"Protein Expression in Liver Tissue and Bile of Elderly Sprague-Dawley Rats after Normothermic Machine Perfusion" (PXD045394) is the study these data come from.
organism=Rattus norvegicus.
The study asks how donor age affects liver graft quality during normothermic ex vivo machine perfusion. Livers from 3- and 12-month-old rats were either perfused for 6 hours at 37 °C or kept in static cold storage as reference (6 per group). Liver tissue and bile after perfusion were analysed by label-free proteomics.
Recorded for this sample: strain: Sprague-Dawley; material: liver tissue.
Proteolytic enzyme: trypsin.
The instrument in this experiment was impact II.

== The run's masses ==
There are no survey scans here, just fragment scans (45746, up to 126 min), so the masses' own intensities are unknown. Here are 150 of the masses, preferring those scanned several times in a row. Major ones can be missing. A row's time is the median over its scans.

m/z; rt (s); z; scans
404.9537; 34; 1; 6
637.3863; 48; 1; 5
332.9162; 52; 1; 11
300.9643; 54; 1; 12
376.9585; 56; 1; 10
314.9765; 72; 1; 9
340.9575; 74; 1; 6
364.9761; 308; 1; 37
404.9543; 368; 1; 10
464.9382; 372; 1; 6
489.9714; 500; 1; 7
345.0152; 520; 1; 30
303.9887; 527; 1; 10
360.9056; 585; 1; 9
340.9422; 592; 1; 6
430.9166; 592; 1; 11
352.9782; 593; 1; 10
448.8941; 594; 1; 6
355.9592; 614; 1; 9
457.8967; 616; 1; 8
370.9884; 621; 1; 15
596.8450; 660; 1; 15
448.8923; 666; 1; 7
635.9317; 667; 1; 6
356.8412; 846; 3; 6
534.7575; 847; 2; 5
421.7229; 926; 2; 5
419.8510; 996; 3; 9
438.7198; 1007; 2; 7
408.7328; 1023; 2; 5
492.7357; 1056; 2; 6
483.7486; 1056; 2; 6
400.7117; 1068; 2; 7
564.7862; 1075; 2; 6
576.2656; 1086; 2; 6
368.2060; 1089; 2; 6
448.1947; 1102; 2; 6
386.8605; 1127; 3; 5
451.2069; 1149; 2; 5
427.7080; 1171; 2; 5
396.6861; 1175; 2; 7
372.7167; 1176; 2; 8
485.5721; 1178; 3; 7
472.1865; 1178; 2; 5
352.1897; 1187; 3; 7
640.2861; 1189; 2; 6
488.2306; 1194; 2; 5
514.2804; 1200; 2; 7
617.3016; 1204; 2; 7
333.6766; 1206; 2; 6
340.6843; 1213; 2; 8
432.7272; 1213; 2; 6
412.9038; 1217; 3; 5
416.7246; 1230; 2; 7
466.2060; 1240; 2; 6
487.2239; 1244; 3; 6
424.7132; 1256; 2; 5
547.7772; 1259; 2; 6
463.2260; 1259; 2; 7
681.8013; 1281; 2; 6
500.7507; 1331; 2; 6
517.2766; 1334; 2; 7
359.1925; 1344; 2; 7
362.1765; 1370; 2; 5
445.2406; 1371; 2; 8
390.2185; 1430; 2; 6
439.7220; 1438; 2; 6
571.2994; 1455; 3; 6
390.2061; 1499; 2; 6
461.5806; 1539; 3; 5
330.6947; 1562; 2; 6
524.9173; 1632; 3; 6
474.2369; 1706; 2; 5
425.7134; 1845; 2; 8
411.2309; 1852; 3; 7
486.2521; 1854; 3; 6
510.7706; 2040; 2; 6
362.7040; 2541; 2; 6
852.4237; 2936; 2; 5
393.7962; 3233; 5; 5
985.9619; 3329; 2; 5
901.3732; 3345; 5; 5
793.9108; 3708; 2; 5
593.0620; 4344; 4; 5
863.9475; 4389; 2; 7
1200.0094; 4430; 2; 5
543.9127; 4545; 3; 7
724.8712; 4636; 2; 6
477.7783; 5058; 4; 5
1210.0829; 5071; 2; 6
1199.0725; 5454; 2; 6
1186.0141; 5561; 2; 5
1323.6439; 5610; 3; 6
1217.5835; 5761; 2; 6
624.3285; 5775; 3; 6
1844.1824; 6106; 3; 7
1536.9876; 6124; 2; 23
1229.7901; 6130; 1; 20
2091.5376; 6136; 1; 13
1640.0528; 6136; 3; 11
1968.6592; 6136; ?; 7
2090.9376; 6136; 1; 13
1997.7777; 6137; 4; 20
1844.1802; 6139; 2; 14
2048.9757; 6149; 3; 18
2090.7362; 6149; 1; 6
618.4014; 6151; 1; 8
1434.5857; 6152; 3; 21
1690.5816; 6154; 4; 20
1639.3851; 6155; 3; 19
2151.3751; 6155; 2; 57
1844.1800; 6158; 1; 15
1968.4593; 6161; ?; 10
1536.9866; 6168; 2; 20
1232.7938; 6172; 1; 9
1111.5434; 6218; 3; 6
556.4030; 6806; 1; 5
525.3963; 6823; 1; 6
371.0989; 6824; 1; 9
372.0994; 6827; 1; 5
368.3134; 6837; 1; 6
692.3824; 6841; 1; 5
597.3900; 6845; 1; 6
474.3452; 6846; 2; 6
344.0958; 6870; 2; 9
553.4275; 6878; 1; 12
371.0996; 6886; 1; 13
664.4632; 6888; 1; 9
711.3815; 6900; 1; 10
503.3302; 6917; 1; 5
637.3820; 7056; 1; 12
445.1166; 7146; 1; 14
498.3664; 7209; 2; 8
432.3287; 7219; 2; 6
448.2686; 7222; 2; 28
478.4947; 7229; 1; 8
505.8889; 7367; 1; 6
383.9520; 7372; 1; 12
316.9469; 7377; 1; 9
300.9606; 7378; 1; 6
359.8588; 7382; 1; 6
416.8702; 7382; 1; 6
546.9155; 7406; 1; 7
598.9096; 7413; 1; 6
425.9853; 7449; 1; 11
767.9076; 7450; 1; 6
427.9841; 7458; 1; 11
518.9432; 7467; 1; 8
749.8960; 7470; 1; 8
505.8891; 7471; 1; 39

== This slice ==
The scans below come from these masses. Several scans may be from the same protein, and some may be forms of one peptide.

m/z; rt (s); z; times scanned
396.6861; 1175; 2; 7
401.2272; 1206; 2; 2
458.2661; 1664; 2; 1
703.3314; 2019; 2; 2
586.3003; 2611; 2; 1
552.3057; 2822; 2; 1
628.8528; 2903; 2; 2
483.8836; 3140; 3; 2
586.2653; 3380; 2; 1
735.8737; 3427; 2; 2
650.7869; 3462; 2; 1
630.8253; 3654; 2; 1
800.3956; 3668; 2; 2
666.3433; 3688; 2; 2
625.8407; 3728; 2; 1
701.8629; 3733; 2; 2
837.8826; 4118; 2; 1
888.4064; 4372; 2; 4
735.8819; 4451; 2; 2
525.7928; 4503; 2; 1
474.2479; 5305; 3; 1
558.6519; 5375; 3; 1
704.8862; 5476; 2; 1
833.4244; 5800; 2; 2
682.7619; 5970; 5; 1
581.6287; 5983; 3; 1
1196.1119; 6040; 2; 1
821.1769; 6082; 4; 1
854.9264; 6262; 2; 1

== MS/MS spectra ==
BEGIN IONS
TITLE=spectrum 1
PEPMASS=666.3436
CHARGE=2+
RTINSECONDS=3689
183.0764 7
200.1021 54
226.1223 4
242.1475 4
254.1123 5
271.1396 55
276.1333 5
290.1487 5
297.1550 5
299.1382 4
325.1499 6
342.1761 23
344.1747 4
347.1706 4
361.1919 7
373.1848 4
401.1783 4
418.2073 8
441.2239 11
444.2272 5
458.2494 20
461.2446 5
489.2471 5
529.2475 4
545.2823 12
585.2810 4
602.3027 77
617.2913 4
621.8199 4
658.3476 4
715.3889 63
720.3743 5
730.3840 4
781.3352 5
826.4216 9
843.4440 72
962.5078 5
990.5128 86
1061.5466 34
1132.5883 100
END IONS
Rank 1: AQAAFQLGSPWR, probability 99%
Source protein: Aldehyde dehydrogenase, mitochondrial (Aldh2, P11884)
Labelled peaks: {"y10": 1132.5883, "y8": 990.5128, "y5": 602.3027, "y7": 843.4440, "y6": 715.3889, "b3": 271.1396, "b2": 200.1021, "y9": 1061.5466, "b4": 342.1761, "y3": 458.2494, "y4": 545.2823, "y3-NH3": 441.2239, "y7-NH3": 826.4216, "internal QAAF": 418.2073, "b2-NH3": 183.0764, "b4-NH3": 325.1499, "b5": 489.2471, "internal AAF": 290.1487, "b3-NH3": 254.1123, "internal FQ": 276.1333, "b7": 730.3840, "y2-NH3": 344.1747, "internal AFQ": 347.1706, "internal QL": 242.1475, "y5-NH3": 585.2810, "y11-H2O²⁺": 621.8199}

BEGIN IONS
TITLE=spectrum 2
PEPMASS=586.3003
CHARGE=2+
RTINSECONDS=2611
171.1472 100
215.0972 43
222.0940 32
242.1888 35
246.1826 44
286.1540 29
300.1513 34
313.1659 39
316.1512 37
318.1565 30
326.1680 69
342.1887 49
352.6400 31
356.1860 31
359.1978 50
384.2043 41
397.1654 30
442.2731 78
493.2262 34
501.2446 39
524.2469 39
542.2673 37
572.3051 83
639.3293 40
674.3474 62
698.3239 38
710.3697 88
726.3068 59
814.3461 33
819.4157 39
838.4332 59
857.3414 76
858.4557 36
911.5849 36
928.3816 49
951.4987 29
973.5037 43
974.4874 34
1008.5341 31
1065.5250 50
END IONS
Rank 1: YGLQAYTEVK, probability 99%
Source protein: Aldehyde dehydrogenase, mitochondrial (Aldh2, P11884)
Labelled peaks: {"y6": 710.3697, "y7": 838.4332, "y2": 246.1826, "y5": 639.3293, "y9": 1008.5341, "y8": 951.4987}

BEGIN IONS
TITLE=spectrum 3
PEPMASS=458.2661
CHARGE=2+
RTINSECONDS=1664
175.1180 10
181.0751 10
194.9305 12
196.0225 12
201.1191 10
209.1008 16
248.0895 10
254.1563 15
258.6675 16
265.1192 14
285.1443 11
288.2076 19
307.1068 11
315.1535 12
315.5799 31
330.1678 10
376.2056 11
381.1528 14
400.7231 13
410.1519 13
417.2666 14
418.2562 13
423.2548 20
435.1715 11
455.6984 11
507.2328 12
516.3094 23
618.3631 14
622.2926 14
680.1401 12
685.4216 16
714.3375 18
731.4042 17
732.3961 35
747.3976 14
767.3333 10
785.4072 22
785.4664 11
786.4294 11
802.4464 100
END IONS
Rank 1: IANTVELR, probability 98%
Source protein: Dolichyl-diphosphooligosaccharide--protein glycosyltransferase subunit 2 (Rpn2, P25235)
Labelled peaks: {"y7": 802.4464, "y4": 516.3094, "y7-NH3": 785.4072, "y2": 288.2076, "y6": 731.4042, "internal TVE": 330.1678, "y1": 175.1180}

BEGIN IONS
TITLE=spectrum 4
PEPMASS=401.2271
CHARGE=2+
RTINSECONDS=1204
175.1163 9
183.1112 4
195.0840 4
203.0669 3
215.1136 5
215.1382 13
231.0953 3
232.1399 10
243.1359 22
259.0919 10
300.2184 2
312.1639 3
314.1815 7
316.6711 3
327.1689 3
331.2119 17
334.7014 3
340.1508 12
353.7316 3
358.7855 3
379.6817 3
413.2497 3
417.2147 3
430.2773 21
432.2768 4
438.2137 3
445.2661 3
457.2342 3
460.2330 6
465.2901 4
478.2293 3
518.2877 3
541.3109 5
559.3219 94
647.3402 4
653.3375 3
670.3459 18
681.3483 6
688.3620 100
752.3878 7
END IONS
Rank 1: IEEVVGR, probability 99%
Source protein: Aldehyde dehydrogenase, mitochondrial (Aldh2, P11884)
Labelled peaks: {"y6": 688.3620, "y5": 559.3219, "b2": 243.1359, "y4": 430.2773, "y6-H2O": 670.3459, "y3": 331.2119, "a2": 215.1382, "y2": 232.1399, "internal EE": 259.0919, "y1": 175.1163, "y3-NH3": 314.1815, "y5-H2O": 541.3109, "y2-NH3": 215.1136, "internal EE-CO": 231.0953, "y4-NH3": 413.2497}

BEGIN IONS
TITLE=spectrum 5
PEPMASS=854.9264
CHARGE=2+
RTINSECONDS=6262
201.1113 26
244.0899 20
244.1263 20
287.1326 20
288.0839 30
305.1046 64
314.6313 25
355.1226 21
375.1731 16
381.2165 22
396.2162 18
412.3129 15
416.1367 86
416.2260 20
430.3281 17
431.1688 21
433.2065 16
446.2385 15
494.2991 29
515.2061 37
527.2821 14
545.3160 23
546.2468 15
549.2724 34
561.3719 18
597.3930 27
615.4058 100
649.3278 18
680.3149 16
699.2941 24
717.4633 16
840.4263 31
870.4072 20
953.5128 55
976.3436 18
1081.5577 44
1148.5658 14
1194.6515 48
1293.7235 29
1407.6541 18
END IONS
Rank 1: (carb)-EDQVIQLMNTIFSK, probability 90%
Source protein: Dolichyl-diphosphooligosaccharide--protein glycosyltransferase subunit 2 (Rpn2, P25235)
Labelled peaks: {"b3": 416.1367, "y8": 953.5128, "y10": 1194.6515, "y9": 1081.5577, "b4": 515.2061, "y7": 840.4263, "b2": 288.0839, "y4": 494.2991, "y11": 1293.7235, "y3": 381.2165}

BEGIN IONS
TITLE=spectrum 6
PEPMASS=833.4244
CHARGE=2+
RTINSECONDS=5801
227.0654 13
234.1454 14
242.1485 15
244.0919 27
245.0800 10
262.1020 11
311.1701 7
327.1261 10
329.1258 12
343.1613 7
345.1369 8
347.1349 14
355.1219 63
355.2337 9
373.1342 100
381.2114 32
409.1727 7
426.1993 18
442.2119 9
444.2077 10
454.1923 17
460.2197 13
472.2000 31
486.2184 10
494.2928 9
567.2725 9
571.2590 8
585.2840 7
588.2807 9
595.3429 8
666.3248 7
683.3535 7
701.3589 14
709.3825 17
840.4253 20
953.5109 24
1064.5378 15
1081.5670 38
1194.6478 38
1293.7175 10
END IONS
Compared with scan 5, this peptide measures about 43.00 Da lighter. Recurring here: that scan's y3, y4, y7, y8, y9, y10 and y11. Shifted by that mass: that scan's b2 to 245.0800, b3 to 373.1342, b4 to 472.2000.
Rank 1: EDQVIQLMNTIFSK, probability 99%
Source protein: Dolichyl-diphosphooligosaccharide--protein glycosyltransferase subunit 2 (Rpn2, P25235)
Labelled peaks: {"b3": 373.1342, "b3-H2O": 355.1219, "y9": 1081.5670, "y10": 1194.6478, "y3": 381.2114, "b4": 472.2000, "internal DQ": 244.0919, "y8": 953.5109, "y7": 840.4253, "b4-H2O": 454.1923, "y6": 709.3825, "y9-NH3": 1064.5378, "internal IQ": 242.1485, "y2": 234.1454, "internal MNT": 347.1349, "b2-H2O": 227.0654, "internal LMNT": 460.2197, "internal MNT-H2O": 329.1258, "b2": 245.0800, "a4": 444.2077, "y11": 1293.7175, "internal IQL": 355.2337, "b5-H2O": 567.2725, "y4": 494.2928, "y5": 595.3429, "a3": 345.1369, "internal DQV": 343.1613, "b5": 585.2840}

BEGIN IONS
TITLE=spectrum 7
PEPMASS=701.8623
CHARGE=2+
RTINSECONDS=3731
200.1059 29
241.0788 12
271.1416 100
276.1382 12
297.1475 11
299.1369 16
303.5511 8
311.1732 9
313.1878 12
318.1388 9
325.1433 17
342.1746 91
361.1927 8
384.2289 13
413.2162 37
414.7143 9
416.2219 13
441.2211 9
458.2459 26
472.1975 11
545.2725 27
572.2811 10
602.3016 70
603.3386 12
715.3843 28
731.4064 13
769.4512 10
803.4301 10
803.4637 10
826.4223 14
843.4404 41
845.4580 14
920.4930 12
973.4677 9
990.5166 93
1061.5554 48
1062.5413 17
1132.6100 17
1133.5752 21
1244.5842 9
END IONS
Compared with scan 1, this peptide measures about 71.04 Da heavier. Shared peaks include scan 1's y3, y4, y5, y6, y7, y8, y9 and y10. Shifted by that mass: that scan's b2 to 271.1416 (b3 here), b3 to 342.1746 (b4 here), b4 to 413.2162 (b5 here).
Rank 1: AAQAAFQLGSPWR, probability 99%
Source protein: Aldehyde dehydrogenase, mitochondrial (Aldh2, P11884)
Labelled peaks: {"b3": 271.1416, "y8": 990.5166, "b4": 342.1746, "y5": 602.3016, "y9": 1061.5554, "y7": 843.4404, "b5": 413.2162, "y6": 715.3843, "y4": 545.2725, "y3": 458.2459, "b4-NH3": 325.1433, "y10": 1132.6100, "y7-NH3": 826.4223, "y3-NH3": 441.2211, "y8-NH3": 973.4677, "y2": 361.1927}

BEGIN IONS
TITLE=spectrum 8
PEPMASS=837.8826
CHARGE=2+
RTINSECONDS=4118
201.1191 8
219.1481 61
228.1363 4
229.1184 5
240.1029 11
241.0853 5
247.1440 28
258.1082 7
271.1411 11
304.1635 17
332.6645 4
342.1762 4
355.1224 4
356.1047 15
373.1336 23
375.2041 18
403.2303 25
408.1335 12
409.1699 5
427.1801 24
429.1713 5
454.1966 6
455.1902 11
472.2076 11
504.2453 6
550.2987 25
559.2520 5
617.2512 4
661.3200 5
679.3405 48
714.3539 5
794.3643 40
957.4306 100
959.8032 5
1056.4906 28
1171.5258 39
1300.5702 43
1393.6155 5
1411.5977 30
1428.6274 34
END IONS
Rank 1: FVQEDVYDEFVER, probability 99%
Source protein: Aldehyde dehydrogenase, mitochondrial (Aldh2, P11884)
Labelled peaks: {"y7": 957.4306, "a2": 219.1481, "y5": 679.3405, "y10": 1300.5702, "y6": 794.3643, "y9": 1171.5258, "y11": 1428.6274, "y11-NH3": 1411.5977, "b2": 247.1440, "y8": 1056.4906, "y4": 550.2987, "y3": 403.2303, "internal QED": 373.1336, "b3": 375.2041, "y2": 304.1635, "internal QE": 258.1082, "b4": 504.2453, "internal VE": 229.1184, "internal QED-H2O": 355.1224, "internal VQ": 228.1363}

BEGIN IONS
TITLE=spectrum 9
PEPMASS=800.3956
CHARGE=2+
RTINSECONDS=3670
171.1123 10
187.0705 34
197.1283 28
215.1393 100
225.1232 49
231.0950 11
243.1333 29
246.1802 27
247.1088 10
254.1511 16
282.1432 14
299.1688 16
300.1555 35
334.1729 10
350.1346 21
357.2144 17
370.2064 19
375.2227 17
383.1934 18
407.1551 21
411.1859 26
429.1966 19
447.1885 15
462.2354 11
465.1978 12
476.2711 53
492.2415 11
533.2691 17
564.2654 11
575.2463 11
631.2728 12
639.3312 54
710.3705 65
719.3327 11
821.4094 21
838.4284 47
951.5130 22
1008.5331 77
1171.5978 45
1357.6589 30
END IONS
Compared with scan 2, this peptide measures about 428.19 Da heavier. Recurring here: scan 2's y2, y5, y6, y7, y8 and y9.
Rank 1: ELGEYGLQAYTEVK, probability 99%
Source protein: Aldehyde dehydrogenase, mitochondrial (Aldh2, P11884)
Labelled peaks: {"a2": 215.1393, "y9": 1008.5331, "y6": 710.3705, "y5": 639.3312, "y4": 476.2711, "b2-H2O": 225.1232, "y7": 838.4284, "y10": 1171.5978, "b3": 300.1555, "internal GE": 187.0705, "y12": 1357.6589, "b2": 243.1333, "y2": 246.1802, "b4-H2O": 411.1859, "y8": 951.5130, "internal GEYG": 407.1551, "y7-NH3": 821.4094, "internal GEY": 350.1346, "b4": 429.1966, "internal GLQA": 370.2064, "y3": 375.2227, "y3-H2O": 357.2144, "internal GLQ": 299.1688, "b3-H2O": 282.1432, "b6-H2O": 631.2728, "internal AYTE": 465.1978, "internal TE": 231.0950, "internal YGLQ": 462.2354, "internal LG": 171.1123, "internal YGL": 334.1729}

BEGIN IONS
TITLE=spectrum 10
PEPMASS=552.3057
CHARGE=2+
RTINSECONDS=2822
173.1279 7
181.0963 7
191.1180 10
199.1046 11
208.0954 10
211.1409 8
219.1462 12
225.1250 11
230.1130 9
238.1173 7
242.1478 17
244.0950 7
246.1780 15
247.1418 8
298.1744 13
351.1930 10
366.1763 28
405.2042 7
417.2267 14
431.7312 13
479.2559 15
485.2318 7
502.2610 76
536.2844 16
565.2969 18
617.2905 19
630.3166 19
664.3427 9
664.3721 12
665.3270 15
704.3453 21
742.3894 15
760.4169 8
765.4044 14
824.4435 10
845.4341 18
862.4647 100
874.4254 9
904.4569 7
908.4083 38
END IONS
Rank 1: IQPTVFGDVK, probability 99%
Source protein: Aldehyde dehydrogenase, mitochondrial (Aldh2, P11884)
Labelled peaks: {"y8": 862.4647, "internal PTVFG": 502.2610, "internal PTVFGD": 617.2905, "y8-NH3": 845.4341, "y5": 565.2969, "b2": 242.1478, "y2": 246.1780, "y7": 765.4044, "y8²⁺": 431.7312, "internal PTV": 298.1744, "y6": 664.3721, "b2-NH3": 225.1250}

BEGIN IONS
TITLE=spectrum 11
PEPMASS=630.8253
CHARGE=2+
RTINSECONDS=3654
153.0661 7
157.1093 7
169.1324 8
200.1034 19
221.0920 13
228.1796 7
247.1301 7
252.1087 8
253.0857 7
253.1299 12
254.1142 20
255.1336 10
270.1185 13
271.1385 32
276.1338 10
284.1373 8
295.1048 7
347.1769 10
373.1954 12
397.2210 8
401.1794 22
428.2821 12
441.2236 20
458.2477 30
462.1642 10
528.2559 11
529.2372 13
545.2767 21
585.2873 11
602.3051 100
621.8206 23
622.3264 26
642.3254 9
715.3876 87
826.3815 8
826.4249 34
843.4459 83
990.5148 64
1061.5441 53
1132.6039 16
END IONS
Compared with scan 1, this peptide measures about 71.04 Da lighter. Shared peaks include scan 1's y3, y4, y5, y6, y7, y8, y9 and y10. Moved by the same mass: scan 1's b3 to 200.1034 (b2 here), b4 to 271.1385 (b3 here).
Rank 1: QAAFQLGSPWR, probability 99%
Source protein: Aldehyde dehydrogenase, mitochondrial (Aldh2, P11884)
Labelled peaks: {"y5": 602.3051, "y6": 715.3876, "y7": 843.4459, "y8": 990.5148, "y9": 1061.5441, "y7-NH3": 826.4249, "b3": 271.1385, "y3": 458.2477, "prec-NH3²⁺": 622.3264, "prec-H2O²⁺": 621.8206, "b4-NH3": 401.1794, "y4": 545.2767, "b3-NH3": 254.1142, "y3-NH3": 441.2236, "b2": 200.1034, "y10": 1132.6039, "b5-NH3": 529.2372, "b3-H2O": 253.1299, "b5-H2O": 528.2559, "y5-NH3": 585.2873, "internal FQ": 276.1338, "b6-NH3": 642.3254, "internal PW": 284.1373, "y1-H2O": 157.1093}

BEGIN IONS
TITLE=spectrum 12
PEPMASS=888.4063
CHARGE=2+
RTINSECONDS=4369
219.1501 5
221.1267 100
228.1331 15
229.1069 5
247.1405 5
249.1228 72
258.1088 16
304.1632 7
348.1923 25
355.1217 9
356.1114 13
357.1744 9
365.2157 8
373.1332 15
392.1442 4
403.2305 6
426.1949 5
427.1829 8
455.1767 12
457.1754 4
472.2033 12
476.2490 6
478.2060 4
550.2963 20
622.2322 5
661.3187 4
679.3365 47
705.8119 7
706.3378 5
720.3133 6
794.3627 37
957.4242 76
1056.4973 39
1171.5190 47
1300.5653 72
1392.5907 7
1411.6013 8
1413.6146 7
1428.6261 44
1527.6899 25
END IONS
Compared with scan 8, this peptide measures about 101.05 Da heavier. Shared peaks include scan 8's y4, y5, y6, y7, y8, y9, y10 and y11. Moved by the same mass: that scan's b2 to 348.1923 (b3 here), b3 to 476.2490 (b4 here).
Rank 1: TFVQEDVYDEFVER, probability 99%
Source protein: Aldehyde dehydrogenase, mitochondrial (Aldh2, P11884)
Labelled peaks: {"a2": 221.1267, "y7": 957.4242, "b2": 249.1228, "y10": 1300.5653, "y9": 1171.5190, "y5": 679.3365, "y11": 1428.6261, "y8": 1056.4973, "y6": 794.3627, "b3": 348.1923, "y12": 1527.6899, "y4": 550.2963, "internal QE": 258.1088, "internal VQ": 228.1331, "internal QED": 373.1332, "internal VQED": 472.2033, "internal VQE": 357.1744, "internal QED-H2O": 355.1217, "y11-NH3": 1411.6013, "y2": 304.1632, "y11-H2O²⁺": 705.8119, "y3": 403.2305, "b4": 476.2490, "b6": 720.3133, "internal DEF": 392.1442, "y5-H2O": 661.3187}

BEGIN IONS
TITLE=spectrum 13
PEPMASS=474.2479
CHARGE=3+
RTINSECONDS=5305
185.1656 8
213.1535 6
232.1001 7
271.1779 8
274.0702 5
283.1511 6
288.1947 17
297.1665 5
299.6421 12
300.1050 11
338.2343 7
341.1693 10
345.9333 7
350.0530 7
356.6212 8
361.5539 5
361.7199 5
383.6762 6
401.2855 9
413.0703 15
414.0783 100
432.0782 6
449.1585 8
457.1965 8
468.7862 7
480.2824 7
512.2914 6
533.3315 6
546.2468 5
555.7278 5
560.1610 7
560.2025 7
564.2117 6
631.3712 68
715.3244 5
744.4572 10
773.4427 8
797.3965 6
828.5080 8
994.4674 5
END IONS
Rank 1: TEMSEVLTEILR, probability 90%
Source protein: Mitochondrial import inner membrane translocase subunit TIM44 (Timm44, O35094)
Labelled peaks: {"y5": 631.3712, "y6": 744.4572, "y3": 401.2855, "y2-NH3": 271.1779, "b5-H2O": 560.2025}

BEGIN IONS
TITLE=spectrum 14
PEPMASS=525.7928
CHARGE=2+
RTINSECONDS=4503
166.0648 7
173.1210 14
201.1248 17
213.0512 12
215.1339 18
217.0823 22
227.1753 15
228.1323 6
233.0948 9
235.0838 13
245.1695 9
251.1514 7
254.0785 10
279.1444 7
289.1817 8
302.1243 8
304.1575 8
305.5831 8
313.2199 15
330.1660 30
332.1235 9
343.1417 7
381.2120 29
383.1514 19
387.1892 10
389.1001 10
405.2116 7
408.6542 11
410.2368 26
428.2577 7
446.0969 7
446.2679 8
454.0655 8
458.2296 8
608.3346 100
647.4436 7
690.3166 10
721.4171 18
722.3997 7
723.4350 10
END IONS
Rank 1: TDLLGGLFSK, probability 65%
Source protein: Mitochondrial import inner membrane translocase subunit TIM44 (Timm44, O35094), if the peptide is right
Labelled peaks: {"y6": 608.3346, "b3": 330.1660, "y3": 381.2120, "b2": 217.0823, "y7": 721.4171, "internal GLFS": 405.2116, "internal LGG": 228.1323}

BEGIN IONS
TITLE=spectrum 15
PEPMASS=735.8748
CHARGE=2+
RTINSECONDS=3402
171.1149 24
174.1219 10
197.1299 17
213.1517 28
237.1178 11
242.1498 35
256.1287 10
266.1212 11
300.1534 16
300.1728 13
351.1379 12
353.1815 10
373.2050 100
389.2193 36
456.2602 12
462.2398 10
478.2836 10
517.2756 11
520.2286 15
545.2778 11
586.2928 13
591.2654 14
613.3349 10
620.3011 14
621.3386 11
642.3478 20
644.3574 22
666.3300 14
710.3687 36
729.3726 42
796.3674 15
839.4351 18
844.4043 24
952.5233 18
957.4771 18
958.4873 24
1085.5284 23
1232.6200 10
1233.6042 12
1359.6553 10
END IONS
Rank 1: unidentified

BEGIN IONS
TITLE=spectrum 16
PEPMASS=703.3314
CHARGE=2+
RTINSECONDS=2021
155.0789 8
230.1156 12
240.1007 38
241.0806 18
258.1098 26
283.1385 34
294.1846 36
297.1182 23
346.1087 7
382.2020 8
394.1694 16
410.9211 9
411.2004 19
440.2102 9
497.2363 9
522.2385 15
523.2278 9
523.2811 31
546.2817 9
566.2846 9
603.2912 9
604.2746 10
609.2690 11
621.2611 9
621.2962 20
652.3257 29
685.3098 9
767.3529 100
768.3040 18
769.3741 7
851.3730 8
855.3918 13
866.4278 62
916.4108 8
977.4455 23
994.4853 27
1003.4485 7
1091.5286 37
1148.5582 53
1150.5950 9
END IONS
Rank 1: EQGPQVDETQFK, probability 99%
Source protein: Aldehyde dehydrogenase, mitochondrial (Aldh2, P11884)
Labelled peaks: {"y6": 767.3529, "y7": 866.4278, "y10": 1148.5582, "b2-H2O": 240.1007, "y9": 1091.5286, "y2": 294.1846, "internal QGP": 283.1385, "y4": 523.2811, "y5": 652.3257, "y8": 994.4853, "b2": 258.1098, "b3-H2O": 297.1182, "y8-NH3": 977.4455, "b6-H2O": 621.2962, "internal QGPQ": 411.2004, "b2-NH3": 241.0806, "b4-H2O": 394.1694, "b5-H2O": 522.2385, "a2": 230.1156, "y9²⁺": 546.2817}

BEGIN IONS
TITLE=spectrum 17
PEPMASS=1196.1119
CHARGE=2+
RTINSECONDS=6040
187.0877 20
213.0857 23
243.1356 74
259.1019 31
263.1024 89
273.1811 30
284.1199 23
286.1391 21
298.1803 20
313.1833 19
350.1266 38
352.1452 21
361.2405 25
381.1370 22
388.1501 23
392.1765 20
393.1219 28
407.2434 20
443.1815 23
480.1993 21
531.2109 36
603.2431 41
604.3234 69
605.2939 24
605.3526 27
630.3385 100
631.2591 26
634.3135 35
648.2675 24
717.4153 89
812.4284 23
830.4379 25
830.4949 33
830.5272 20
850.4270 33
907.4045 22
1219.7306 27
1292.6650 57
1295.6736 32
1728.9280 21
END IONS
Rank 1: IEFDSASGTYTLYLIIGDATLK, probability 90%
Source protein: Dolichyl-diphosphooligosaccharide--protein glycosyltransferase subunit 2 (Rpn2, P25235)
Labelled peaks: {"y7": 717.4153, "b2": 243.1356, "y6": 604.3234, "y8": 830.4949, "y11": 1219.7306, "y3": 361.2405, "internal IGD": 286.1391, "y16": 1728.9280}

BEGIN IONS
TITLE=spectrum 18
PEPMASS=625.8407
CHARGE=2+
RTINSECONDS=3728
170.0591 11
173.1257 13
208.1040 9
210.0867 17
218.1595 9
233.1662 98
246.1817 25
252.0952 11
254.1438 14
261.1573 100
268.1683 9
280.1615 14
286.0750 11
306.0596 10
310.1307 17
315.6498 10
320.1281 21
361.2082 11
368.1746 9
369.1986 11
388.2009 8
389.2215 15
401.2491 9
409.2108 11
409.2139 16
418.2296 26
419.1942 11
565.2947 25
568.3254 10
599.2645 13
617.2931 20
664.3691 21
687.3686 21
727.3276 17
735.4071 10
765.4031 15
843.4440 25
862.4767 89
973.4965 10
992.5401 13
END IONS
Against scan 10, this peptide measures about 147.07 Da heavier. Recurring here: scan 10's y2, y5, y6, y7 and y8. Shifted by that mass: scan 10's b2 to 389.2215 (b3 here).
Rank 1: FIQPTVFGDVK, probability 99%
Source protein: Aldehyde dehydrogenase, mitochondrial (Aldh2, P11884)
Labelled peaks: {"b2": 261.1573, "a2": 233.1662, "y8": 862.4767, "y4": 418.2296, "y2": 246.1817, "y5": 565.2947, "y6": 664.3691, "internal PTVFGD": 617.2931, "b3": 389.2215, "y7": 765.4031, "internal VFGD": 419.1942, "y3": 361.2082, "y9-NH3": 973.4965}

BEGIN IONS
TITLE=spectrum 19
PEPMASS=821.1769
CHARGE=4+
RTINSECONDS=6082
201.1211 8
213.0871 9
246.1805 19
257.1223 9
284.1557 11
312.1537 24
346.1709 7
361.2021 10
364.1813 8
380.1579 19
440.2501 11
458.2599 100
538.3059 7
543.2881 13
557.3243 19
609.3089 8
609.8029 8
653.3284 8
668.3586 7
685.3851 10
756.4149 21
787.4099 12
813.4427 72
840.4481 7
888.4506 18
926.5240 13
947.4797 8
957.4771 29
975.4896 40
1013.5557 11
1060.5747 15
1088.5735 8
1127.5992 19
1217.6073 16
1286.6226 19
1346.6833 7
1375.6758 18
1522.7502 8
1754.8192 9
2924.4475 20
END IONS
Rank 1: ASLDRPFTSLESAFYSIVGLNSLGAQVPDVK, probability 99%
Source protein: Dolichyl-diphosphooligosaccharide--protein glycosyltransferase subunit 2 (Rpn2, P25235)
Labelled peaks: {"y4": 458.2599, "y8": 813.4427, "b9": 975.4896, "b9-H2O": 957.4771, "internal VPD": 312.1537, "y7": 756.4149, "y2": 246.1805, "b12-H2O": 1286.6226, "y11": 1127.5992, "y5": 557.3243, "b13": 1375.6758, "b8": 888.4506, "b11": 1217.6073, "a10": 1060.5747, "y9": 926.5240, "b5": 543.2881, "b7": 787.4099, "y10": 1013.5557, "y4-H2O": 440.2501, "y6": 685.3851, "y3": 361.2021, "internal PD": 213.0871, "internal GAQ": 257.1223, "b16-H2O": 1754.8192, "b14": 1522.7502, "b11²⁺": 609.3089, "b10": 1088.5735, "internal SL": 201.1211, "y6-NH3": 668.3586}

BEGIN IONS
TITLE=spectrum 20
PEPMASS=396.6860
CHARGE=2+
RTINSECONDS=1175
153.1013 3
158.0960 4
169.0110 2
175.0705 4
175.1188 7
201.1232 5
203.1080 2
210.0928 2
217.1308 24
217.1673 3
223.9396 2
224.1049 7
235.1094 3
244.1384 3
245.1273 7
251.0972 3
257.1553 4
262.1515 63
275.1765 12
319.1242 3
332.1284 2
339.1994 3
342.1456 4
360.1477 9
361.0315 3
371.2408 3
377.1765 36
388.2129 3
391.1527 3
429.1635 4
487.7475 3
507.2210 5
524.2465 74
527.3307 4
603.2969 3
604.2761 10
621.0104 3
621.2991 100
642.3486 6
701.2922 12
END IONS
Rank 1: GNPFDSR, probability 99%
Source protein: Aldehyde dehydrogenase, mitochondrial (Aldh2, P11884)
Labelled peaks: {"y5": 621.2991, "y4": 524.2465, "y2": 262.1515, "y3": 377.1765, "y5-NH3": 604.2761, "y3-NH3": 360.1477, "y2-NH3": 245.1273, "y1": 175.1188, "y4-NH3": 507.2210, "y2-H2O": 244.1384}

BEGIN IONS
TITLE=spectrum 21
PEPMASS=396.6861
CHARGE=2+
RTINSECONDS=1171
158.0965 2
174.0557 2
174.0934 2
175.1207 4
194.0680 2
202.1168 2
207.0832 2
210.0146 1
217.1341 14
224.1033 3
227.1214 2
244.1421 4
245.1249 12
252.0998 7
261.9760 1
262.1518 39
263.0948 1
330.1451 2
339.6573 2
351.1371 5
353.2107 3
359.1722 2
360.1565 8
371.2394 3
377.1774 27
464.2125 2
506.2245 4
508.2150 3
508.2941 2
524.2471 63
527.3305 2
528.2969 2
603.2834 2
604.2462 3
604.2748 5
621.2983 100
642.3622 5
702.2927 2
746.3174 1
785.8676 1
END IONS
The same precursor as scan 20 and at about the same time. The peaks in common include that scan's y1, y2, y3, y4 and y5.
Rank 1: GNPFDSR, probability 99%
Source protein: Aldehyde dehydrogenase, mitochondrial (Aldh2, P11884)
Labelled peaks: {"y5": 621.2983, "y4": 524.2471, "y2": 262.1518, "y3": 377.1774, "y2-NH3": 245.1249, "y3-NH3": 360.1565, "b3-NH3": 252.0998, "y5-NH3": 604.2748, "y1": 175.1207, "y2-H2O": 244.1421, "y3-H2O": 359.1722, "y5-H2O": 603.2834}

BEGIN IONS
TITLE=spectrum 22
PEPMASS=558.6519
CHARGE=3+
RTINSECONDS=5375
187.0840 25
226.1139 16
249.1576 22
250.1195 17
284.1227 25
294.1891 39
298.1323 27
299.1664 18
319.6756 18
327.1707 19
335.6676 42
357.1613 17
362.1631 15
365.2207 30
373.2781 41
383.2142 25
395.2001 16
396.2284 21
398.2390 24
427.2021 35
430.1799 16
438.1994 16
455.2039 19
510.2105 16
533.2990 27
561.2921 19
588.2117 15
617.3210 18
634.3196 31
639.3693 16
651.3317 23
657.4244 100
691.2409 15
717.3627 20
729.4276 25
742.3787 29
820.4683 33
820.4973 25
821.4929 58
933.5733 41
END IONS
Rank 1: EQTPLTALYVANLIK, probability 70%
Source protein: Aldehyde dehydrogenase, mitochondrial (Aldh2, P11884), if the peptide is right
Labelled peaks: {"y6": 657.4244, "y3": 373.2781, "y8": 933.5733, "y7": 820.4973, "internal VANL": 398.2390, "b4-H2O": 438.1994}

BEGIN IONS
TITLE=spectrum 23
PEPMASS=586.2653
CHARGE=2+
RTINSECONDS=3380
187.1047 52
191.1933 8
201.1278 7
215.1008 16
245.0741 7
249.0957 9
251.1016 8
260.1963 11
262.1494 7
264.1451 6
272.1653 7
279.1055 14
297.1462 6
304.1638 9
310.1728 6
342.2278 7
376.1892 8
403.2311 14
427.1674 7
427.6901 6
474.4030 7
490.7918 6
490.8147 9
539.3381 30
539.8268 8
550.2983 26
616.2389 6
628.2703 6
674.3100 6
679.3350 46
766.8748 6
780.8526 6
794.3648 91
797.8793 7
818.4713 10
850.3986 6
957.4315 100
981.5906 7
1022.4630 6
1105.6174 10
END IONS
Compared with scan 8, the neutral mass is about 503.23 Da lighter. The peaks in common include that scan's y2, y3, y4, y5, y6 and y7.
Rank 1: DVYDEFVER, probability 99%
Source protein: Aldehyde dehydrogenase, mitochondrial (Aldh2, P11884)
Labelled peaks: {"y7": 957.4315, "y6": 794.3648, "a2": 187.1047, "y5": 679.3350, "y4": 550.2983, "b2": 215.1008, "y3": 403.2311, "y2": 304.1638, "internal EFV": 376.1892}

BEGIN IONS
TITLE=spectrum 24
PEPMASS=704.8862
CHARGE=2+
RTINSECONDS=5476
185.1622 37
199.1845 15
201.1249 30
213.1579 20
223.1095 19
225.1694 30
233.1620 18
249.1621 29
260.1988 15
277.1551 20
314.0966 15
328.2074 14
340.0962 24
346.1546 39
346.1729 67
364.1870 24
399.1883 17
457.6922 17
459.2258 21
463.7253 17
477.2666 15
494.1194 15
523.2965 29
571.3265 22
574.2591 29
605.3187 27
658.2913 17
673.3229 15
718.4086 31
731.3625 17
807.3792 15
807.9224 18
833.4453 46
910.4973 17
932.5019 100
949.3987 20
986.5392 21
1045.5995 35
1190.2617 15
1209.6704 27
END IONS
Rank 1: ISYLVDLDMVLK, probability 99%
Source protein: Aldehyde dehydrogenase, mitochondrial (Aldh2, P11884)
Labelled peaks: {"y8": 932.5019, "b3-H2O": 346.1729, "y7": 833.4453, "y9": 1045.5995, "y6": 718.4086, "b2": 201.1249, "y9²⁺": 523.2965, "b3": 364.1870, "internal LDMV": 459.2258, "b4": 477.2666, "y2": 260.1988}

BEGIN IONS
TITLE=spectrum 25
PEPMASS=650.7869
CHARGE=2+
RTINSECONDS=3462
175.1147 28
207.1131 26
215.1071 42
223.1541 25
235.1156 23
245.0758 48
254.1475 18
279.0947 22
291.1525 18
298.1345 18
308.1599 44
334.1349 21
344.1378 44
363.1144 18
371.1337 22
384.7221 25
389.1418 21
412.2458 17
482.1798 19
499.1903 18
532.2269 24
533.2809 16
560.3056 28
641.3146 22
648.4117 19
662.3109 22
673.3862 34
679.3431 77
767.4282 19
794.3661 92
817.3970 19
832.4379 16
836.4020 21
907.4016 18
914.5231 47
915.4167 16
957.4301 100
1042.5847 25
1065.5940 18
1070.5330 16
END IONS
Against scan 23, the neutral mass is about 129.04 Da heavier. Recurring here: that scan's y5, y6 and y7.
Rank 1: EDVYDEFVER, probability 85%
Source protein: Aldehyde dehydrogenase, mitochondrial (Aldh2, P11884)
Labelled peaks: {"y7": 957.4301, "y6": 794.3661, "y5": 679.3431, "b2": 245.0758, "y5-NH3": 662.3109, "y4-NH3": 533.2809}

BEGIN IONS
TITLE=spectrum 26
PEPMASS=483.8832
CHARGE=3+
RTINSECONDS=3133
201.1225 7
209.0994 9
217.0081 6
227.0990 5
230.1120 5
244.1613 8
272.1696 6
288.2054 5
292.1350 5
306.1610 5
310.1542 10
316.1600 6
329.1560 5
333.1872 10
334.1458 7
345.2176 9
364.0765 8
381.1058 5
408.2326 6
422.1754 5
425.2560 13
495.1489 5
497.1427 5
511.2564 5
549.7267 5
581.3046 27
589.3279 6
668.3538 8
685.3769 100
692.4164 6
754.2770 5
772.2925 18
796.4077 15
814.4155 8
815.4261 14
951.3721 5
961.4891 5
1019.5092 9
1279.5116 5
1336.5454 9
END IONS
Rank 1: not identified

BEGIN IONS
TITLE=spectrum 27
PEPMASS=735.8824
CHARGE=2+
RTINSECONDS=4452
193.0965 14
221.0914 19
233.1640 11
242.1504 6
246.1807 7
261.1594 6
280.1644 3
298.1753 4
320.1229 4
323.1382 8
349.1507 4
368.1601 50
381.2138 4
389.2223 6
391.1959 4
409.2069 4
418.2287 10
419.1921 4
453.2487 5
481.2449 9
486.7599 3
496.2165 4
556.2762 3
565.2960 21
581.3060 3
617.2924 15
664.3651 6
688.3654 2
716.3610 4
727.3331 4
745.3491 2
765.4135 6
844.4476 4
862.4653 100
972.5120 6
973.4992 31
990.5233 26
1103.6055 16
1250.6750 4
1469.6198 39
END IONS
Relative to scan 18, the neutral mass is about 220.08 Da heavier. Recurring here: that scan's y2, y4, y5, y6, y7 and y8. Shifted by that mass: that scan's b2 to 481.2449 (b4 here).
Rank 1: GYFIQPTVFGDVK, probability 99%
Source protein: Aldehyde dehydrogenase, mitochondrial (Aldh2, P11884)
Labelled peaks: {"y8": 862.4653, "b3": 368.1601, "y9-NH3": 973.4992, "y9": 990.5233, "y5": 565.2960, "b2": 221.0914, "y10": 1103.6055, "internal PTVFGD": 617.2924, "a2": 193.0965, "internal FI-CO": 233.1640, "y4": 418.2287, "b4": 481.2449, "y2": 246.1807, "y6": 664.3651, "y9-H2O": 972.5120, "y7": 765.4135, "internal FI": 261.1594, "internal IQ": 242.1504, "a4": 453.2487, "y8-H2O": 844.4476, "internal PTV": 298.1753, "internal FGD": 320.1229, "y11": 1250.6750, "internal VFGD": 419.1921, "y9-H2O²⁺": 486.7599, "internal PTV-H2O": 280.1644}

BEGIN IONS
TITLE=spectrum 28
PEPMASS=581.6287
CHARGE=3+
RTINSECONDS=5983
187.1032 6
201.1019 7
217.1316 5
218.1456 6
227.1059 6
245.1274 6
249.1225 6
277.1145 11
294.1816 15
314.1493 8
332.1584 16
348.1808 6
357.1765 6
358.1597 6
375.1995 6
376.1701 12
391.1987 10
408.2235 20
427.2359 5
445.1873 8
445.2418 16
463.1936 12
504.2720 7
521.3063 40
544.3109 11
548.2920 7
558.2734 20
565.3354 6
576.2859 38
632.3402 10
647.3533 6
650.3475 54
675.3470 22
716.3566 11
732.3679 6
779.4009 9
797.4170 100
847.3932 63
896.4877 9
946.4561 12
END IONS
Rank 1: MPFSLVGDVFELNFK, probability 98%
Source protein: Dolichyl-diphosphooligosaccharide--protein glycosyltransferase subunit 2 (Rpn2, P25235)
Labelled peaks: {"y6": 797.4170, "b8": 847.3932, "y5": 650.3475, "y4": 521.3063, "b5": 576.2859, "b6": 675.3470, "b5-H2O": 558.2734, "y3": 408.2235, "internal PFS": 332.1584, "internal PFSL": 445.2418, "y2": 294.1816, "b3": 376.1701, "b9": 946.4561, "b4": 463.1936, "internal PFSLV": 544.3109, "y5-H2O": 632.3402, "y3-NH3": 391.1987, "y6-H2O": 779.4009, "y7": 896.4877, "b4-H2O": 445.1873, "internal PFS-H2O": 314.1493, "a5": 548.2920, "y4-NH3": 504.2720, "a2": 201.1019, "a6": 647.3533, "b3-H2O": 358.1597, "a3": 348.1808, "internal LNF": 375.1995, "internal PF": 245.1274, "internal ELN": 357.1765, "b7": 732.3679, "internal PF-CO": 217.1316}

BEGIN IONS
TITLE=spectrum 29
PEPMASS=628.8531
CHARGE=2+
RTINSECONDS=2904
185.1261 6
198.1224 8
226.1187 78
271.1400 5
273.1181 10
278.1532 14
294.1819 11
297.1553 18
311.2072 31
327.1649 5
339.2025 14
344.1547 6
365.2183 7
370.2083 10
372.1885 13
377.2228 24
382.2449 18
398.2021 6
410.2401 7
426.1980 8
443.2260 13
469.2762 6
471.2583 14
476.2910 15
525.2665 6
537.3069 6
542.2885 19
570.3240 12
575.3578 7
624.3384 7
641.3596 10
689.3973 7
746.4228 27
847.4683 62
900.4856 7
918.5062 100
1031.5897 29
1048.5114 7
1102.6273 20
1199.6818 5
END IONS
Rank 1: GPALATGNVVVMK, probability 99%
Source protein: Aldehyde dehydrogenase, mitochondrial (Aldh2, P11884)
Labelled peaks: {"y9": 918.5062, "b3": 226.1187, "y8": 847.4683, "a4": 311.2072, "y10": 1031.5897, "y7": 746.4228, "y3": 377.2228, "y11": 1102.6273, "a5": 382.2449, "y4": 476.2910, "y2": 278.1532, "b4": 339.2025, "internal TGNV": 372.1885, "internal TGN": 273.1181, "internal GNVV": 370.2083, "a3": 198.1224, "b5": 410.2401, "y5": 575.3578, "y6": 689.3973, "internal ATGN": 344.1547, "internal GNV": 271.1400, "y12": 1199.6818}

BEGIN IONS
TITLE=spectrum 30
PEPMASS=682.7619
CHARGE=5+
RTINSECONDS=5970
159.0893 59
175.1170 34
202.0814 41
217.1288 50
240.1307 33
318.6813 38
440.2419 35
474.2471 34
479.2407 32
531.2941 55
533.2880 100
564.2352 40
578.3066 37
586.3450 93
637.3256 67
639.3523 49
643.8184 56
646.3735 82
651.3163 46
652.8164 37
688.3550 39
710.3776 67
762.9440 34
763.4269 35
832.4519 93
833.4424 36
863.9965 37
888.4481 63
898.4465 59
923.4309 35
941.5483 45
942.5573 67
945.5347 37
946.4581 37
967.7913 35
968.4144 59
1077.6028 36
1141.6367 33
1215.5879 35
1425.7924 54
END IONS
Against scan 19, the neutral mass is about 128.09 Da heavier. The peaks in common include scan 19's b8. Shifted by that mass: scan 19's y4 to 586.3450 (y5 here), y8 to 941.5483 (y9 here), y10 to 1141.6367 (y11 here).
Rank 1: ASLDRPFTSLESAFYSIVGLNSLGAQVPDVKK, probability 90%
Source protein: Dolichyl-diphosphooligosaccharide--protein glycosyltransferase subunit 2 (Rpn2, P25235)
Labelled peaks: {"y5": 586.3450, "b8": 888.4481, "b12-H2O²⁺": 643.8184, "y14": 1425.7924, "y9": 941.5483, "b13²⁺": 688.3550, "b12²⁺": 652.8164, "y15²⁺": 762.9440, "y11": 1141.6367, "b9-H2O²⁺": 479.2407}

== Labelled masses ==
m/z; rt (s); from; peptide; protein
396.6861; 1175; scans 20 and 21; GNPFDSR; Aldh2
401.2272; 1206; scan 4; IEEVVGR; Aldh2
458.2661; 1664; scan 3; IANTVELR; Rpn2
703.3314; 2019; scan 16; EQGPQVDETQFK; Aldh2
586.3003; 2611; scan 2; YGLQAYTEVK; Aldh2
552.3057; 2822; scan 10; IQPTVFGDVK; Aldh2
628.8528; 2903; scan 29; GPALATGNVVVMK; Aldh2
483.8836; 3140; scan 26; not assigned; -
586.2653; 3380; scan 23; DVYDEFVER; Aldh2
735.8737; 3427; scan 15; not assigned; -
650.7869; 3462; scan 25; EDVYDEFVER; Aldh2
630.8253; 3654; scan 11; QAAFQLGSPWR; Aldh2
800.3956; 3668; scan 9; ELGEYGLQAYTEVK; Aldh2
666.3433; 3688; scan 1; AQAAFQLGSPWR; Aldh2
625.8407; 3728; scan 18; FIQPTVFGDVK; Aldh2
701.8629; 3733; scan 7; AAQAAFQLGSPWR; Aldh2
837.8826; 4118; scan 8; FVQEDVYDEFVER; Aldh2
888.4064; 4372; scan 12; TFVQEDVYDEFVER; Aldh2
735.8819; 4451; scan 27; GYFIQPTVFGDVK; Aldh2
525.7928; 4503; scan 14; TDLLGGLFSK (uncertain); Timm44, if the peptide is right
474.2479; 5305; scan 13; TEMSEVLTEILR; Timm44
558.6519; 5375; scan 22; EQTPLTALYVANLIK (uncertain); Aldh2, if the peptide is right
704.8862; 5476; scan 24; ISYLVDLDMVLK; Aldh2
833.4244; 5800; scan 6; EDQVIQLMNTIFSK; Rpn2
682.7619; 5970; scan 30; ASLDRPFTSLESAFYSIVGLNSLGAQVPDVKK; Rpn2
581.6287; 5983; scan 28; MPFSLVGDVFELNFK; Rpn2
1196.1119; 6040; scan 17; IEFDSASGTYTLYLIIGDATLK; Rpn2
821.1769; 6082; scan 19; ASLDRPFTSLESAFYSIVGLNSLGAQVPDVK; Rpn2
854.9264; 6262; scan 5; (carb)-EDQVIQLMNTIFSK; Rpn2

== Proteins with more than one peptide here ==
- Scans 1, 2, 4, 7, 8, 9, 10, 11, 12, 16, 18, 20, 21, 23, 24, 25, 27 and 29: 17 peptides of Aldehyde dehydrogenase, mitochondrial (Aldh2, P11884). These scans cover residues 84-96, 135-146, 199-211, 327-340, 351-357, 359-370, 397-409, 432-438 and 495-508 of its 519 residues. Scan 22 may belong here too.
- Scans 3, 5, 6, 17, 19, 28 and 30: 6 peptides of Dolichyl-diphosphooligosaccharide--protein glycosyltransferase subunit 2 (Rpn2, P25235). These scans cover residues 39-70, 230-243, 323-337, 359-366 and 470-491 of its 631 residues.